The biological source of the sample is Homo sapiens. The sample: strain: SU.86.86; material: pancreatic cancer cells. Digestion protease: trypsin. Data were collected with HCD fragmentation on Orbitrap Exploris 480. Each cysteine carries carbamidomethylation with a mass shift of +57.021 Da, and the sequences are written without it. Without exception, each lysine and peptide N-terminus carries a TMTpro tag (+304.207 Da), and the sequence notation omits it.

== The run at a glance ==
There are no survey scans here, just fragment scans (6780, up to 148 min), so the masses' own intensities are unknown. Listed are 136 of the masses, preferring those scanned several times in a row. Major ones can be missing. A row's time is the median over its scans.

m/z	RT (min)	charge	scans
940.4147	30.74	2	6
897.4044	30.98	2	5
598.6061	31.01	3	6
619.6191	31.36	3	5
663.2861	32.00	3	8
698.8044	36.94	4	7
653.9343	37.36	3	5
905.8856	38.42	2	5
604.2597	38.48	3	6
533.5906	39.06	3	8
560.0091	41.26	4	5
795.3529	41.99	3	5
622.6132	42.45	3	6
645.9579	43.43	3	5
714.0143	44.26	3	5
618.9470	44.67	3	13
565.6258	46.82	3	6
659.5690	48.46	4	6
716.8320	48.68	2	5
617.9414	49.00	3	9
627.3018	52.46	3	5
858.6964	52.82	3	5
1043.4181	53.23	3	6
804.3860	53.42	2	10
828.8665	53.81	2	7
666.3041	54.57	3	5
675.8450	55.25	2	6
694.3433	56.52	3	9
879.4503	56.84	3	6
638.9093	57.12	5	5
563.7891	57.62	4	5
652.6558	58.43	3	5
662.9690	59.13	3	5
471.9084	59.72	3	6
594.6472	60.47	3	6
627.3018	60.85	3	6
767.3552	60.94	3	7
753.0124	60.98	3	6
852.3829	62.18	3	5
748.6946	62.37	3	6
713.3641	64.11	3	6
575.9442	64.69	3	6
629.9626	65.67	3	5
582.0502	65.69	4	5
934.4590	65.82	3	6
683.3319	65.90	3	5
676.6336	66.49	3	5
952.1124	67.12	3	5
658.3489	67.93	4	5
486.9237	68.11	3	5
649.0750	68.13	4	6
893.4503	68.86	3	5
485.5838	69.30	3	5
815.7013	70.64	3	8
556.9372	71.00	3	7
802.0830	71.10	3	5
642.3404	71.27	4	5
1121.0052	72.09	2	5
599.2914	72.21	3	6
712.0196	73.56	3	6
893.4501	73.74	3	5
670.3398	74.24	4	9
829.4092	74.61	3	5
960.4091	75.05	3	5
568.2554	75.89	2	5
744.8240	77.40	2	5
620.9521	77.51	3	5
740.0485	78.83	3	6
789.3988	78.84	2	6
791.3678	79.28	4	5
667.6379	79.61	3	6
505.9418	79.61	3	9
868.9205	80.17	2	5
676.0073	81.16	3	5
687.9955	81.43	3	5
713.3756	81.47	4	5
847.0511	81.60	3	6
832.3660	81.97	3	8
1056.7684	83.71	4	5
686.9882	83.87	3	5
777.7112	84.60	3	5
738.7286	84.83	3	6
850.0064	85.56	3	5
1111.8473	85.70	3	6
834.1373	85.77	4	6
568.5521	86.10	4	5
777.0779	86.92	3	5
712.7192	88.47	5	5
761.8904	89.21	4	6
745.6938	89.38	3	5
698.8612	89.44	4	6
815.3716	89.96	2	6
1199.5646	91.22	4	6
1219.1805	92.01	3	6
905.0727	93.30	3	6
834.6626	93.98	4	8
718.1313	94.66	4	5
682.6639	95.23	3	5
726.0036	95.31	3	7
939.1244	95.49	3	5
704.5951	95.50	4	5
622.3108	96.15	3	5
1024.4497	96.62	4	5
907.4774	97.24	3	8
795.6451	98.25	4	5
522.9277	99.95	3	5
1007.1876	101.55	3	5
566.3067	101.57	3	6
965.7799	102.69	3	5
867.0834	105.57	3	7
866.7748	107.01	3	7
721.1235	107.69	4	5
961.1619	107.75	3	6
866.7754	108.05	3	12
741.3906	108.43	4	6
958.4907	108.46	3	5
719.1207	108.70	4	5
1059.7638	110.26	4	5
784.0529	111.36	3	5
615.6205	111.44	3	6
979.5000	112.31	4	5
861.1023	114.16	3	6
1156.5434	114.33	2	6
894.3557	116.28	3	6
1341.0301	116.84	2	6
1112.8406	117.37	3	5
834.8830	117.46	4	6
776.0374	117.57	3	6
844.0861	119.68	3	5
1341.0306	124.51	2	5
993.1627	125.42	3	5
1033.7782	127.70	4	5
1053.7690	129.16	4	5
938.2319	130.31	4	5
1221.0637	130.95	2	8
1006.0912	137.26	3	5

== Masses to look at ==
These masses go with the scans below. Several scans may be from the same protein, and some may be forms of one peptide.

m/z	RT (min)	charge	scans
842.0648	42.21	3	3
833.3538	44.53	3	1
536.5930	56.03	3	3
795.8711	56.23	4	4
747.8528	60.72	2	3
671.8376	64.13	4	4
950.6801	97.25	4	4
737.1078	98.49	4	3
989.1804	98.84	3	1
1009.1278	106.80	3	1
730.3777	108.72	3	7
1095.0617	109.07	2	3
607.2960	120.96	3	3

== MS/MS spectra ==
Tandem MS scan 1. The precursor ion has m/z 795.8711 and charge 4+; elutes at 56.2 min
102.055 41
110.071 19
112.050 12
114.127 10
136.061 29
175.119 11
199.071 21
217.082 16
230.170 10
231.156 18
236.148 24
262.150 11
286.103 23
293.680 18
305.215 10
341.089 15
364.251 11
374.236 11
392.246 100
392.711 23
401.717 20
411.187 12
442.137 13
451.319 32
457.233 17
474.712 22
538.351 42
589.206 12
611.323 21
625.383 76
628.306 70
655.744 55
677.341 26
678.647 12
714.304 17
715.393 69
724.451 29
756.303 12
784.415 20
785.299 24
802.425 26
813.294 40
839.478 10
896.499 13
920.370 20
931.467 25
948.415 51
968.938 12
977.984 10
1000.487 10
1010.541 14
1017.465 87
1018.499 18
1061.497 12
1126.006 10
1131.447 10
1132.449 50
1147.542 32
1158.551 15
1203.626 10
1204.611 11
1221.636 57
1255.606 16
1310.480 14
Candidates, best first: {"SPPESESEPY[+79.9663]TFSHPNNGDVSSK": "75%", "SPPESESEPYT[+79.9663]FSHPNNGDVSSK": "10%", "SPPESESEPYTFS[+79.9663]HPNNGDVSSK": "10%"}
The peaks do not settle the modification site.
Protein: CUB domain-containing protein 1 (CDCP1, Q9H5V8)
Fragments explained for the leading candidate:
* 102.055 = imm(E)
* 110.071 = imm(H)
* 199.071 = int ES-H2O
* 217.082 = int ES
* 305.215 = intact tag
* 341.089 = int PY[+79.9663]
* 364.251 = a1
* 392.246 = b1
* 411.187 = int PPES
* 442.137 = int PY[+79.9663]T
* 451.319 = y1
* 538.351 = y2
* 589.206 = int PY[+79.9663]TF
* 611.323 = y9^2
* 625.383 = y3
* 678.647 = y15^3
* 715.393 = b4
* 724.451 = y4
* 784.415 = b5-H2O
* 802.425 = b5
* 813.294 = int PY[+79.9663]TFSH
* 839.478 = y5
* 896.499 = y6
* 931.467 = b6
* 968.938 = y14^2
* 1000.487 = b7-H2O
* 1010.541 = y7
* 1017.465 = y15^2
* 1018.499 = b7
* 1147.542 = b8
* 1203.626 = y9-H2O
* 1204.611 = y9-NH3
* 1221.636 = y9

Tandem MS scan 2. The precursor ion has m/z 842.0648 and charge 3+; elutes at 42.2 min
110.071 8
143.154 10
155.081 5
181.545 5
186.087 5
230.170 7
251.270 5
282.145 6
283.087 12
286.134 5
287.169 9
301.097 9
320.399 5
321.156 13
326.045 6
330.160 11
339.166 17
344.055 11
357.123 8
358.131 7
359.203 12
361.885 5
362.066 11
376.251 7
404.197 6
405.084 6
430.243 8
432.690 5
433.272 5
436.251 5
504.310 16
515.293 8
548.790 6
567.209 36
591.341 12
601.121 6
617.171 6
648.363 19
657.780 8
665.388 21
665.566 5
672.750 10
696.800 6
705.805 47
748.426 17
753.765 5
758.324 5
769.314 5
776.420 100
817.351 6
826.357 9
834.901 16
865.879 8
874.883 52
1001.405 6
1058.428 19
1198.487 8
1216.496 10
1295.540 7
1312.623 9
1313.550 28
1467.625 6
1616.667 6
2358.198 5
Candidates, best first: {"AGASGQPPSGPPGTGNEY[+79.9663]GVSPR": "99%"}
Protein: Junctional cadherin 5-associated protein (JCAD, Q9P266)
Peaks accounted for:
* 155.081 = int GP
* 186.087 = int GQ
* 282.145 = int PPS
* 339.166 = int PPSG
* 359.203 = y3
* 376.251 = b1
* 433.272 = b2
* 504.310 = b3
* 515.293 = y5
* 591.341 = b4
* 648.363 = b5
* 696.800 = y13-H2O^2
* 705.805 = y13^2
* 748.426 = a6
* 758.324 = y6
* 769.314 = y15-NH3^2
* 776.420 = b6
* 817.351 = y16-H2O^2
* 826.357 = y16^2
* 865.879 = y17-H2O^2
* 874.883 = y17^2
* 1001.405 = y8
* 1058.428 = y9
* 1198.487 = y11-H2O
* 1216.496 = y11
* 1295.540 = y12-H2O
* 1313.550 = y12
* 1467.625 = y14

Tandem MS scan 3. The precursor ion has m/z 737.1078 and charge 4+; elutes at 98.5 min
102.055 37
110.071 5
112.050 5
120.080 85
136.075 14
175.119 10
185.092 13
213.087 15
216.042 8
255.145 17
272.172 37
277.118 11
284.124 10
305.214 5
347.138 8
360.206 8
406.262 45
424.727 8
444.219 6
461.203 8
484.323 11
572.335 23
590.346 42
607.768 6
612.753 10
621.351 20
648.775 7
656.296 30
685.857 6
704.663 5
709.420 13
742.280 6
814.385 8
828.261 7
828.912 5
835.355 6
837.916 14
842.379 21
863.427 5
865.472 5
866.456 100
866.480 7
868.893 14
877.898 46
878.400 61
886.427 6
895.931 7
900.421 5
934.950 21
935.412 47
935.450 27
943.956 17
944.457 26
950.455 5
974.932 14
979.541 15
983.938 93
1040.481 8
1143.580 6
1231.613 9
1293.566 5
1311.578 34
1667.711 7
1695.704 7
Candidates, best first: {"TPSFELPDASERPPTY[+79.9663]CELVPR": "98%"}
Protein: SH2 domain-containing protein 3A (SH2D3A, Q9BRG2)
Peaks accounted for:
* 102.055 = imm(E)
* 120.080 = imm(F)
* 136.075 = imm(Y)
* 175.119 = y1
* 185.092 = int PS
* 213.087 = int PD
* 216.042 = imm(Y(ph))
* 255.145 = y2-NH3
* 272.172 = y2
* 277.118 = int FE
* 284.124 = int PDA
* 305.214 = intact tag
* 406.262 = b1
* 444.219 = int ASER
* 461.203 = int PSFE
* 484.323 = y4
* 572.335 = b3-H2O
* 590.346 = b3
* 607.768 = y9^2
* 656.296 = y10^2
* 828.261 = int PPTY[+79.9663]CE
* 842.379 = y13^2
* 866.456 = b5
* 868.893 = y14-H2O^2
* 877.898 = y14^2
* 878.400 = y14^2+i
* 935.412 = y15^2
* 974.932 = y16-H2O^2
* 979.541 = b6
* 983.938 = y16^2
* 1040.481 = y17^2
* 1293.566 = y10-H2O
* 1311.578 = y10

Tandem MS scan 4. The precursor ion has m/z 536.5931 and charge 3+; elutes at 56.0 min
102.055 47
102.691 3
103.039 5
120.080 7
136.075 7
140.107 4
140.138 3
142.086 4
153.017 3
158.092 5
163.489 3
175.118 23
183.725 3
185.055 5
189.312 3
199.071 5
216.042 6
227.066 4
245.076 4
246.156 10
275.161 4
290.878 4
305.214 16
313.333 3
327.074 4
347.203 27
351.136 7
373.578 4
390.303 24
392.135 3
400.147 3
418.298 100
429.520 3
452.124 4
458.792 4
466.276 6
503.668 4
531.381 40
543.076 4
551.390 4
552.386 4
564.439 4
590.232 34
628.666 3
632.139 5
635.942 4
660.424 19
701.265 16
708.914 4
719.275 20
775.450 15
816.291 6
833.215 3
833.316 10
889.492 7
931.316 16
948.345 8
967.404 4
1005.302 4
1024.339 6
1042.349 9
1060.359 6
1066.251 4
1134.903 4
Candidates, best first: {"LIEDNEY[+79.9663]TAR": "99%"}
Protein: Tyrosine-protein kinase Yes (YES1, P07947) (or a close relative)
Peaks accounted for:
* 102.055 = imm(E)
* 136.075 = imm(Y)
* 158.092 = y1-NH3
* 175.118 = y1
* 216.042 = imm(Y(ph))
* 227.066 = int ED-H2O
* 245.076 = int ED
* 246.156 = y2
* 305.214 = intact tag
* 347.203 = y3
* 351.136 = y5-H2O^2
* 390.303 = a1
* 418.298 = b1
* 531.381 = b2
* 590.232 = y4
* 660.424 = b3
* 701.265 = y5-H2O
* 719.275 = y5
* 775.450 = b4
* 816.291 = y6-NH3
* 833.316 = y6
* 889.492 = b5
* 931.316 = y7-NH3
* 948.345 = y7
* 1060.359 = y8-NH3

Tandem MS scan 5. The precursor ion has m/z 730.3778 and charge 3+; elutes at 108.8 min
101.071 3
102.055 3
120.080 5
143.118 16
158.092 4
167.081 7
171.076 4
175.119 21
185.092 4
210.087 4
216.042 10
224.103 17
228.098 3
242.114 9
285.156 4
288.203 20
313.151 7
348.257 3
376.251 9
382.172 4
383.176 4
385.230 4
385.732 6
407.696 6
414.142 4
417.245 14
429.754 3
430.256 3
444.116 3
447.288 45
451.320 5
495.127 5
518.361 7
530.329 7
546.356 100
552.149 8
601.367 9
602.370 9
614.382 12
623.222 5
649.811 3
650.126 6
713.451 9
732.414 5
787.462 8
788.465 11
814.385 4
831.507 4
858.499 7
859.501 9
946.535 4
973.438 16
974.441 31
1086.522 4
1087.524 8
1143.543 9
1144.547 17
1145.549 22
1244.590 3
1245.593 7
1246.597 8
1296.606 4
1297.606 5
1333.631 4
Candidates, best first: {"AAVPSGASTGIY[+79.9663]EALELR": "99%"}
Protein: Alpha-enolase (ENO1, P06733) (or a close relative)
Peaks accounted for:
* 102.055 = imm(E)
* 158.092 = y1-NH3
* 167.081 = int PS-H2O
* 175.119 = y1
* 185.092 = int PS
* 216.042 = imm(Y(ph))
* 224.103 = int PSG-H2O
* 242.114 = int PSG
* 288.203 = y2
* 313.151 = int PSGA
* 348.257 = a1
* 376.251 = b1
* 414.142 = int GIY[+79.9663]
* 417.245 = y3
* 444.116 = int Y[+79.9663]EA
* 447.288 = b2
* 518.361 = a3
* 530.329 = y4
* 546.356 = b3
* 601.367 = y5
* 787.462 = b6
* 858.499 = b7
* 973.438 = y7
* 1086.522 = y8
* 1143.543 = y9
* 1244.590 = y10

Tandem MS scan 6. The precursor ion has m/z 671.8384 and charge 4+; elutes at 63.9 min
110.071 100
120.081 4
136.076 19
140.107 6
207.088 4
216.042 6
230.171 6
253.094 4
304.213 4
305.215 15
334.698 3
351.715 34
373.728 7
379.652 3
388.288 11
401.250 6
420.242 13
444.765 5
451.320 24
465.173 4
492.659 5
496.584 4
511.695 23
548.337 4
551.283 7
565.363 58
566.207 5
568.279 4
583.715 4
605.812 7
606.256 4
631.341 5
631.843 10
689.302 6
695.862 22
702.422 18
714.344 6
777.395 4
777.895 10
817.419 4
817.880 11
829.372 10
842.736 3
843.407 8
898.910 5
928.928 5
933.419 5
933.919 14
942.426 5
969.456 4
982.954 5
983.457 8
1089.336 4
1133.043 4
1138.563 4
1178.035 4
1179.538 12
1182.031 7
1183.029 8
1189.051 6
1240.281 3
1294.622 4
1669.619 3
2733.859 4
Candidates, best first: {"DMYDKEYY[+79.9663]SVHNK": "90%", "DMYDKEY[+79.9663]YSVHNK": "5%"}
The peaks do not settle the modification site.
Protein: Hepatocyte growth factor receptor (MET, P08581)
Fragments explained for the leading candidate:
* 110.071 = imm(H)
* 136.076 = imm(Y)
* 216.042 = imm(Y(ph))
* 305.215 = intact tag
* 351.715 = y3^2
* 401.250 = y4^2
* 420.242 = b1
* 444.765 = y5^2
* 451.320 = y1
* 548.337 = y2-NH3
* 551.283 = b2
* 565.363 = y2
* 631.341 = b5^2
* 695.862 = b6^2
* 702.422 = y3
* 714.344 = b3
* 777.395 = b7^2
* 829.372 = b4
* 898.910 = b8^2
* 933.419 = b9-H2O^2
* 933.919 = b9-NH3^2
* 942.426 = b9^2
* 982.954 = b10-H2O^2
* 983.457 = b10-H2O^2+i
* 1133.043 = y12^2
* 1294.622 = y7

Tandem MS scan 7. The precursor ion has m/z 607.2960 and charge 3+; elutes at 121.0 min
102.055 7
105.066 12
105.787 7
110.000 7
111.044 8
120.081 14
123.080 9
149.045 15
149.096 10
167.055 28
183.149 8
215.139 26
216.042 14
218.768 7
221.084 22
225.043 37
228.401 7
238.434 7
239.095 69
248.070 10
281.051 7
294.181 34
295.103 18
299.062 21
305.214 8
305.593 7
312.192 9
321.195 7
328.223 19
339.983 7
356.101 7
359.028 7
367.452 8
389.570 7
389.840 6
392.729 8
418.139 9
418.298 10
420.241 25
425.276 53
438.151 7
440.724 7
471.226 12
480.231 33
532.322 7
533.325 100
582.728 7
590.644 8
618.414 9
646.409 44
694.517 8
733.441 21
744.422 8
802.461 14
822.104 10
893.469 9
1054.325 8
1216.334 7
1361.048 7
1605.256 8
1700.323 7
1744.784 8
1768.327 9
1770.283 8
Candidates, best first: {"DLLSCTSSEPLT[+79.9663]L": "95%"}
Protein: Transmembrane protein 54 (TMEM54, Q969K7)
Peaks accounted for:
* 102.055 = imm(E)
* 215.139 = y2-H3PO4
* 295.103 = y2-H2O
* 305.214 = intact tag
* 328.223 = y3-H3PO4
* 420.241 = b1
* 425.276 = y4-H3PO4
* 533.325 = b2
* 618.414 = a3
* 646.409 = b3
* 733.441 = b4
* 893.469 = b5

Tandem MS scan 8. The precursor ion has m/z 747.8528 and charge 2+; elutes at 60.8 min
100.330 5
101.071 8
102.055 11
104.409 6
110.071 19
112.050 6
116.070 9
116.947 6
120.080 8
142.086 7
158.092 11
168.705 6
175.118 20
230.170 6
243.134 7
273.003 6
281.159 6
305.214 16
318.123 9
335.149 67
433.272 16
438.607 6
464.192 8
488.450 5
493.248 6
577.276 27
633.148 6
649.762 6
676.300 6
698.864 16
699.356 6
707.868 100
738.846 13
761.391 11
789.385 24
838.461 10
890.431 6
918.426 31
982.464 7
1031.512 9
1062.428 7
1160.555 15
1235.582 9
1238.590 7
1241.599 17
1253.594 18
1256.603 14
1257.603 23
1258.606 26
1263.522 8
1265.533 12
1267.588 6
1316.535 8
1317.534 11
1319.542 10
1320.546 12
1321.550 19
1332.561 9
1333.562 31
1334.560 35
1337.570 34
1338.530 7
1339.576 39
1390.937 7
Candidates, best first: {"QY[+79.9663]LELECR": "99%"}
Protein: Serine/threonine-protein kinase TAO1 (TAOK1, Q7L7X3)
Peaks accounted for:
* 101.071 = imm(Q)
* 102.055 = imm(E)
* 158.092 = y1-NH3
* 175.118 = y1
* 305.214 = intact tag
* 318.123 = y2-NH3
* 335.149 = y2
* 433.272 = b1
* 464.192 = y3
* 577.276 = y4
* 676.300 = b2
* 698.864 = precursor-H3PO4^2
* 738.846 = precursor-H2O^2
* 761.391 = a3
* 789.385 = b3
* 890.431 = a4
* 918.426 = b4
* 1031.512 = b5
* 1062.428 = y7
* 1160.555 = b6

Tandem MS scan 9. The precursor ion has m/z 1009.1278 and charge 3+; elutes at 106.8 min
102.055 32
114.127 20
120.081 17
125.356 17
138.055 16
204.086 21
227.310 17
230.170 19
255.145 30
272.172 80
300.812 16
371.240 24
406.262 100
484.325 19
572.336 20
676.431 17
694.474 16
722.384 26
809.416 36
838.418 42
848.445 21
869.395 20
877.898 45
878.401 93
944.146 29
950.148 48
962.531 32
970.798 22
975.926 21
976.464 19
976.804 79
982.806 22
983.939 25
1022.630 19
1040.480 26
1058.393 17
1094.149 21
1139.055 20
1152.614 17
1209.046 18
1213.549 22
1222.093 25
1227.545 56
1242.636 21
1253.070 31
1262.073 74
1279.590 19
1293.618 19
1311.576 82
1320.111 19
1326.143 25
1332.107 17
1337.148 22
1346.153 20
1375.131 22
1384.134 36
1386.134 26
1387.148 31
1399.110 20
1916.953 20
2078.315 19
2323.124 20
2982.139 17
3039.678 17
Compared with scan 3, the neutral mass is about 79.96 Da heavier. Recurring here: that scan's b1, y2, y4, y10, y14^2, y16^2 and y17^2.
Candidates, best first: {"TPS[+79.9663]FELPDASERPPTY[+79.9663]CELVPR": "90%"}
Protein: SH2 domain-containing protein 3A (SH2D3A, Q9BRG2)
Peaks accounted for:
* 102.055 = imm(E)
* 120.081 = imm(F)
* 255.145 = y2-NH3
* 272.172 = y2
* 371.240 = y3
* 406.262 = b1
* 484.325 = y4
* 572.336 = b3-H3PO4
* 848.445 = b5-H3PO4
* 869.395 = y14-NH3^2
* 877.898 = y14^2
* 878.401 = y14^2+i
* 976.464 = precursor-H3PO4^3
* 983.939 = y16^2
* 1040.480 = y17^2
* 1311.576 = y10

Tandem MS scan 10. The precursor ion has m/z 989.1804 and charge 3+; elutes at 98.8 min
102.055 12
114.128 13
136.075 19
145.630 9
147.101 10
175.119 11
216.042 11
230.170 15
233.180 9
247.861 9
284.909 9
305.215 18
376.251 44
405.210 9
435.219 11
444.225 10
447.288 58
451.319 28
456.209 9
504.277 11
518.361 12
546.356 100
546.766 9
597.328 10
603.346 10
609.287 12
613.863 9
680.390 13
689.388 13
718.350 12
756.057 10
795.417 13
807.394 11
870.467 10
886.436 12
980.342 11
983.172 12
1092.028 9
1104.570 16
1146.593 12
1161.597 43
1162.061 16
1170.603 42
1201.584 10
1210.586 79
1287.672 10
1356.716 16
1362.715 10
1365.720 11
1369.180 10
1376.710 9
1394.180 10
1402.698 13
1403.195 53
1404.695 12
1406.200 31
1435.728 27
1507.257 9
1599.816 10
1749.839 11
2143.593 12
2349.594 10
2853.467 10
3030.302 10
Against scan 5, the neutral mass is about 776.41 Da heavier. Recurring here: that scan's b1, b2 and b3. Shifted by that mass: scan 5's y7 to 1749.839 (y11 here).
Candidates, best first: {"AAVPSGASTGIY[+79.9663]EALELRDNDK": "85%"}
Protein: Alpha-enolase (ENO1, P06733)
Peaks accounted for:
* 102.055 = imm(E)
* 136.075 = imm(Y)
* 216.042 = imm(Y(ph))
* 305.215 = intact tag
* 376.251 = b1
* 447.288 = b2
* 451.319 = y1
* 518.361 = a3
* 546.356 = b3
* 597.328 = y7^2
* 680.390 = y3
* 689.388 = y9^2
* 795.417 = y4
* 807.394 = y19^3
* 983.172 = precursor-H2O^3
* 1162.061 = y18^2
* 1201.584 = y19-H2O^2
* 1210.586 = y19^2
* 1749.839 = y11

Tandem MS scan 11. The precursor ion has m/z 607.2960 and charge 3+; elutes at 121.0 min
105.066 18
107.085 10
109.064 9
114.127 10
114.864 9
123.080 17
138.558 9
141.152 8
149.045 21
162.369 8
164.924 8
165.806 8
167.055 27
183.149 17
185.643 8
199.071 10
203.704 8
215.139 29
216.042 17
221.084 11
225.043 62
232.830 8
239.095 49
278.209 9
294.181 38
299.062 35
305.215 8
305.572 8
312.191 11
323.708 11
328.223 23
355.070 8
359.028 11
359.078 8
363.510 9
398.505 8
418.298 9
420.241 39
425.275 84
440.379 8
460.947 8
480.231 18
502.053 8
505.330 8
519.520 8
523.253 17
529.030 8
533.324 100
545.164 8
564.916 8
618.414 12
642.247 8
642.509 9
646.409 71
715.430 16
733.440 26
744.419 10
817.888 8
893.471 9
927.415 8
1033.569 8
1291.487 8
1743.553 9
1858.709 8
The same precursor as scan 7 and at about the same time. Recurring here: that scan's b1, b2, b3, b4 and b5.
Candidates, best first: {"DLLSCTSSEPLT[+79.9663]L": "98%"}
Protein: Transmembrane protein 54 (TMEM54, Q969K7)
Peaks accounted for:
* 215.139 = y2-H3PO4
* 305.215 = intact tag
* 328.223 = y3-H3PO4
* 420.241 = b1
* 425.275 = y4-H3PO4
* 505.330 = a2
* 523.253 = y4
* 533.324 = b2
* 618.414 = a3
* 646.409 = b3
* 715.430 = b4-H2O
* 733.440 = b4
* 893.471 = b5
* 927.415 = y8

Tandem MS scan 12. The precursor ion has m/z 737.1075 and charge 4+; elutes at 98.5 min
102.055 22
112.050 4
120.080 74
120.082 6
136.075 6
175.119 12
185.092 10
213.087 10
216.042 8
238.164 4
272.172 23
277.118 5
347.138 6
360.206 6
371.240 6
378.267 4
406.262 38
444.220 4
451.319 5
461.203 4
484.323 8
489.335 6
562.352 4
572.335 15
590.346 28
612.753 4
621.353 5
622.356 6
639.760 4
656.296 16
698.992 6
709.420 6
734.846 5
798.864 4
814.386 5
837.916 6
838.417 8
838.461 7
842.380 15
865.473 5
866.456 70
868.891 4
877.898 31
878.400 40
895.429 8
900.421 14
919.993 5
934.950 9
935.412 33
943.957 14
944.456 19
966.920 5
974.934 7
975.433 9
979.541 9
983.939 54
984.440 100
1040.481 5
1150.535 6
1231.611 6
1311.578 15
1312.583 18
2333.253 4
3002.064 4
The same precursor as scan 3 and at about the same time. Recurring here: that scan's y4, y10, y10^2, y13^2, y14^2, y15^2, y16^2 and y17^2.
Candidates, best first: {"TPSFELPDASERPPTY[+79.9663]CELVPR": "99%"}
Protein: SH2 domain-containing protein 3A (SH2D3A, Q9BRG2)
Peaks accounted for:
* 102.055 = imm(E)
* 120.080 = imm(F)
* 136.075 = imm(Y)
* 175.119 = y1
* 185.092 = int PS
* 213.087 = int PD
* 216.042 = imm(Y(ph))
* 272.172 = y2
* 277.118 = int FE
* 371.240 = y3
* 378.267 = a1
* 406.262 = b1
* 444.220 = int ASER
* 461.203 = int PSFE
* 484.323 = y4
* 562.352 = a3
* 572.335 = b3-H2O
* 590.346 = b3
* 656.296 = y10^2
* 798.864 = y12^2
* 838.461 = a5
* 842.380 = y13^2
* 866.456 = b5
* 868.891 = y14-H2O^2
* 877.898 = y14^2
* 878.400 = y14^2+i
* 935.412 = y15^2
* 974.934 = y16-H2O^2
* 975.433 = y16-NH3^2
* 979.541 = b6
* 983.939 = y16^2
* 984.440 = y16^2+i
* 1040.481 = y17^2
* 1311.578 = y10
* 1312.583 = y10+i

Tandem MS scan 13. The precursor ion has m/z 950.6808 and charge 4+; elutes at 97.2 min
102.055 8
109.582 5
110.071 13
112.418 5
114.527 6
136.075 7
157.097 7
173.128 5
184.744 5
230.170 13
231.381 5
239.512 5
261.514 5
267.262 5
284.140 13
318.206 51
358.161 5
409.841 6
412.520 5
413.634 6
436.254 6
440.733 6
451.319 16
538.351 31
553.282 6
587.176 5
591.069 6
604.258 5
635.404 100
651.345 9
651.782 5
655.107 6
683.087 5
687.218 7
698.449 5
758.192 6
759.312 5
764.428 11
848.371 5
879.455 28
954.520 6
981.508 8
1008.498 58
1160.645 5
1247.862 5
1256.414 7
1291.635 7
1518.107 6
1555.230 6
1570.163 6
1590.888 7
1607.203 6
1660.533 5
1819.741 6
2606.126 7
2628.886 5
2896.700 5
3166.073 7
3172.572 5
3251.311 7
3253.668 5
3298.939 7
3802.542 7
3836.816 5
Candidates, best first: {"MQSLDEPWTEEEGDGSDHPYY[+79.9663]NSIPSK": "45%", "MQSLDEPWTEEEGDGSDHPY[+79.9663]YNSIPSK": "40%"}
The peaks do not settle the modification site.
Protein: SHC-transforming protein 3 (SHC3, Q92529)
Fragments explained for the leading candidate:
* 102.055 = imm(E)
* 110.071 = imm(H)
* 136.075 = imm(Y)
* 284.140 = int PW
* 318.206 = y3^2
* 358.161 = int LDE
* 436.254 = b1
* 451.319 = y1
* 538.351 = y2
* 635.404 = y3
* 651.345 = b3
* 764.428 = b4
* 879.455 = b5
* 1008.498 = b6
* 1291.635 = b8
* 1518.107 = b23-NH3^2

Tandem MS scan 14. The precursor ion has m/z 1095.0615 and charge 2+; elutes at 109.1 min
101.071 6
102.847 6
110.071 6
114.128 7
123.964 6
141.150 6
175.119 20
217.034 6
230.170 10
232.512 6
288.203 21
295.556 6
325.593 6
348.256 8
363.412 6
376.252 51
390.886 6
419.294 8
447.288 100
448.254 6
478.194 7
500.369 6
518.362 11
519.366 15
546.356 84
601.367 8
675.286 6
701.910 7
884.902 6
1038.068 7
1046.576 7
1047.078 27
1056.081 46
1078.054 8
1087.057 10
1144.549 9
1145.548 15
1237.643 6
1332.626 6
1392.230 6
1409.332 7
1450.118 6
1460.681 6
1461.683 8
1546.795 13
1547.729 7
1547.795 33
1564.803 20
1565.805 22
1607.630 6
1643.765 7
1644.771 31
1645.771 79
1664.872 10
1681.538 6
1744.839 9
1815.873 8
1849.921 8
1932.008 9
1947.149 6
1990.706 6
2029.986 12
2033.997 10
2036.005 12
The same neutral mass as scan 5, at another charge and at about the same time. Shared peaks include that scan's b1, b2, b3, y1, y2 and y5.
Candidates, best first: {"AAVPSGASTGIY[+79.9663]EALELR": "85%"}
Protein: Alpha-enolase (ENO1, P06733) (or a close relative)
Peaks accounted for:
* 175.119 = y1
* 288.203 = y2
* 348.256 = a1
* 376.252 = b1
* 419.294 = a2
* 447.288 = b2
* 518.362 = a3
* 546.356 = b3
* 601.367 = y5
* 1046.576 = b9
* 1643.765 = y15

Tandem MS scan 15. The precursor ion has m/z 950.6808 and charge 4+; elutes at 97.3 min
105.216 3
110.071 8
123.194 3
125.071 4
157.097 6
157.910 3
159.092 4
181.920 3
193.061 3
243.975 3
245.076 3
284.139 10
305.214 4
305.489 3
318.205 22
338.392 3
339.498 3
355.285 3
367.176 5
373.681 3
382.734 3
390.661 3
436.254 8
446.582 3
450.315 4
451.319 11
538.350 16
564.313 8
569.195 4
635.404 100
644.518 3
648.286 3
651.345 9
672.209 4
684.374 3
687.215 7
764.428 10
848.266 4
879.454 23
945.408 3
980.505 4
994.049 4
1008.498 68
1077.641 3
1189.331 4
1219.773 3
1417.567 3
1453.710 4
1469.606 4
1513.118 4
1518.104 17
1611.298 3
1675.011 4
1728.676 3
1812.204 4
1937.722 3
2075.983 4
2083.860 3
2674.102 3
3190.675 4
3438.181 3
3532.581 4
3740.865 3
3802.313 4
Candidates, best first: {"MQSLDEPWTEEEGDGSDHPYY[+79.9663]NSIPSK": "45%", "MQSLDEPWTEEEGDGSDHPY[+79.9663]YNSIPSK": "40%"}
The peaks do not settle the modification site.
Protein: SHC-transforming protein 3 (SHC3, Q92529), if the peptide is right
Fragments explained for the leading candidate:
* 110.071 = imm(H)
* 159.092 = imm(W)
* 245.076 = int DE
* 284.139 = int PW
* 305.214 = intact tag
* 318.205 = y3^2
* 436.254 = b1
* 451.319 = y1
* 538.350 = y2
* 564.313 = b2
* 635.404 = y3
* 651.345 = b3
* 764.428 = b4
* 879.454 = b5
* 980.505 = a6
* 1008.498 = b6
* 1417.567 = b21-NH3^2
* 1518.104 = b23-NH3^2

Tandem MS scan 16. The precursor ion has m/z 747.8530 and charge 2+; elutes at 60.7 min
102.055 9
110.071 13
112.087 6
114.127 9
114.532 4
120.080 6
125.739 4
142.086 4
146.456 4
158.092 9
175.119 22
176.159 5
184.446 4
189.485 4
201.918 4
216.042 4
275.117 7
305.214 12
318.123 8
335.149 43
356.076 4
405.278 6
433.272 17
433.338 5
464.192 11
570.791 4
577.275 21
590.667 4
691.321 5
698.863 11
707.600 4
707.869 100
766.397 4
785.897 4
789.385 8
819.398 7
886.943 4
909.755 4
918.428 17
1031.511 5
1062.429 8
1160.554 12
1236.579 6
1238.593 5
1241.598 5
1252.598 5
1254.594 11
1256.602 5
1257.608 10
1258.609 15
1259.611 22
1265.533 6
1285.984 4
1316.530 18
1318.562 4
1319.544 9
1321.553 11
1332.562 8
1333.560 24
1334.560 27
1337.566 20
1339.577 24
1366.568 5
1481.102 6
Same precursor as scan 8 and at about the same time. The peaks in common include that scan's b4, b5, b6, y1, y2, y3, y4 and y7.
Candidates, best first: {"QY[+79.9663]LELECR": "99%"}
Protein: Serine/threonine-protein kinase TAO1 (TAOK1, Q7L7X3)
Peaks accounted for:
* 102.055 = imm(E)
* 112.087 = imm(R-NH3)
* 158.092 = y1-NH3
* 175.119 = y1
* 216.042 = imm(Y(ph))
* 305.214 = intact tag
* 318.123 = y2-NH3
* 335.149 = y2
* 405.278 = a1
* 433.272 = b1
* 464.192 = y3
* 577.275 = y4
* 698.863 = precursor-H3PO4^2
* 789.385 = b3
* 819.398 = y6
* 918.428 = b4
* 1031.511 = b5
* 1062.429 = y7
* 1160.554 = b6

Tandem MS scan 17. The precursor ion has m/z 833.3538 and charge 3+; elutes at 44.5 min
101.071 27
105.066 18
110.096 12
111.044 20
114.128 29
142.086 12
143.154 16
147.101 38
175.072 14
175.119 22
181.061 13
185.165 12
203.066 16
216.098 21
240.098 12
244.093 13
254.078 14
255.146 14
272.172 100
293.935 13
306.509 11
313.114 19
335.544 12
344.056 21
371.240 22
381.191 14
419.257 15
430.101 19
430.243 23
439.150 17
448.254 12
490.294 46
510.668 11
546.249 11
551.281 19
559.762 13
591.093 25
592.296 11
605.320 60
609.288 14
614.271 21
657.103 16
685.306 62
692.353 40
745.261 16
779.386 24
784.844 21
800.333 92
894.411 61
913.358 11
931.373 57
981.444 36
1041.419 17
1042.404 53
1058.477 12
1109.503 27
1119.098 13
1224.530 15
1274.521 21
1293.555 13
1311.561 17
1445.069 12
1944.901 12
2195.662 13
Candidates, best first: {"GGADSSDSQDSQQMDAY[+79.9663]VPR": "99%"}
Protein: Junctional cadherin 5-associated protein (JCAD, Q9P266)
Peaks accounted for:
* 101.071 = imm(Q)
* 175.072 = int SS
* 175.119 = y1
* 203.066 = int DS
* 216.098 = int SQ
* 244.093 = int QD
* 255.146 = y2-NH3
* 272.172 = y2
* 371.240 = y3
* 419.257 = b2
* 430.101 = int DAY[+79.9663]
* 490.294 = b3
* 605.320 = b4
* 614.271 = y4
* 685.306 = y5
* 692.353 = b5
* 779.386 = b6
* 800.333 = y6
* 894.411 = b7
* 913.358 = y7-H2O
* 931.373 = y7
* 981.444 = b8
* 1041.419 = y8-H2O
* 1042.404 = y8-NH3
* 1109.503 = b9
* 1224.530 = b10
* 1274.521 = y10
* 1293.555 = b11-H2O
* 1311.561 = b11

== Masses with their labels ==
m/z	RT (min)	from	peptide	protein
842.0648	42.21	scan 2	AGASGQPPSGPPGTGNEY[+79.9663]GVSPR	JCAD
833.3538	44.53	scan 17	GGADSSDSQDSQQMDAY[+79.9663]VPR	JCAD
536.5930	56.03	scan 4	LIEDNEY[+79.9663]TAR	YES1 (or a close relative)
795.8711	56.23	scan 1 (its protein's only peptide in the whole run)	SPPESESEPY[+79.9663]TFSHPNNGDVSSK (site uncertain)	CDCP1 (rests on one peptide)
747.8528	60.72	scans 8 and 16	QY[+79.9663]LELECR	TAOK1
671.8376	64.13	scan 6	DMYDKEYY[+79.9663]SVHNK (site uncertain)	MET
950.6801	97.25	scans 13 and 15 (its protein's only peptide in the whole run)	MQSLDEPWTEEEGDGSDHPYY[+79.9663]NSIPSK (site uncertain)	SHC3 (rests on one peptide)
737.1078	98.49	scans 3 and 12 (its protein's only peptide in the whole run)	TPSFELPDASERPPTY[+79.9663]CELVPR	SH2D3A (rests on one peptide)
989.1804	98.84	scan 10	AAVPSGASTGIY[+79.9663]EALELRDNDK	ENO1
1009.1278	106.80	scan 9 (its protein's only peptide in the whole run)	TPS[+79.9663]FELPDASERPPTY[+79.9663]CELVPR	SH2D3A (rests on one peptide)
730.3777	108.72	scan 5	AAVPSGASTGIY[+79.9663]EALELR	ENO1 (or a close relative)
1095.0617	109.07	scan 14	AAVPSGASTGIY[+79.9663]EALELR	ENO1 (or a close relative)
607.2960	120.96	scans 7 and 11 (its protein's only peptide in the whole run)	DLLSCTSSEPLT[+79.9663]L	TMEM54 (rests on one peptide)

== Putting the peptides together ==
- Scans 2 and 17: 2 peptides of Junctional cadherin 5-associated protein (JCAD, Q9P266). These scans cover residues 306-325 and 380-402 of its 1359 residues.
- Scans 5, 10 and 14: 2 peptides of Alpha-enolase (ENO1, P06733). These scans cover residues 33-54 of its 434 residues. 1 of the peptides could also come from a close relative.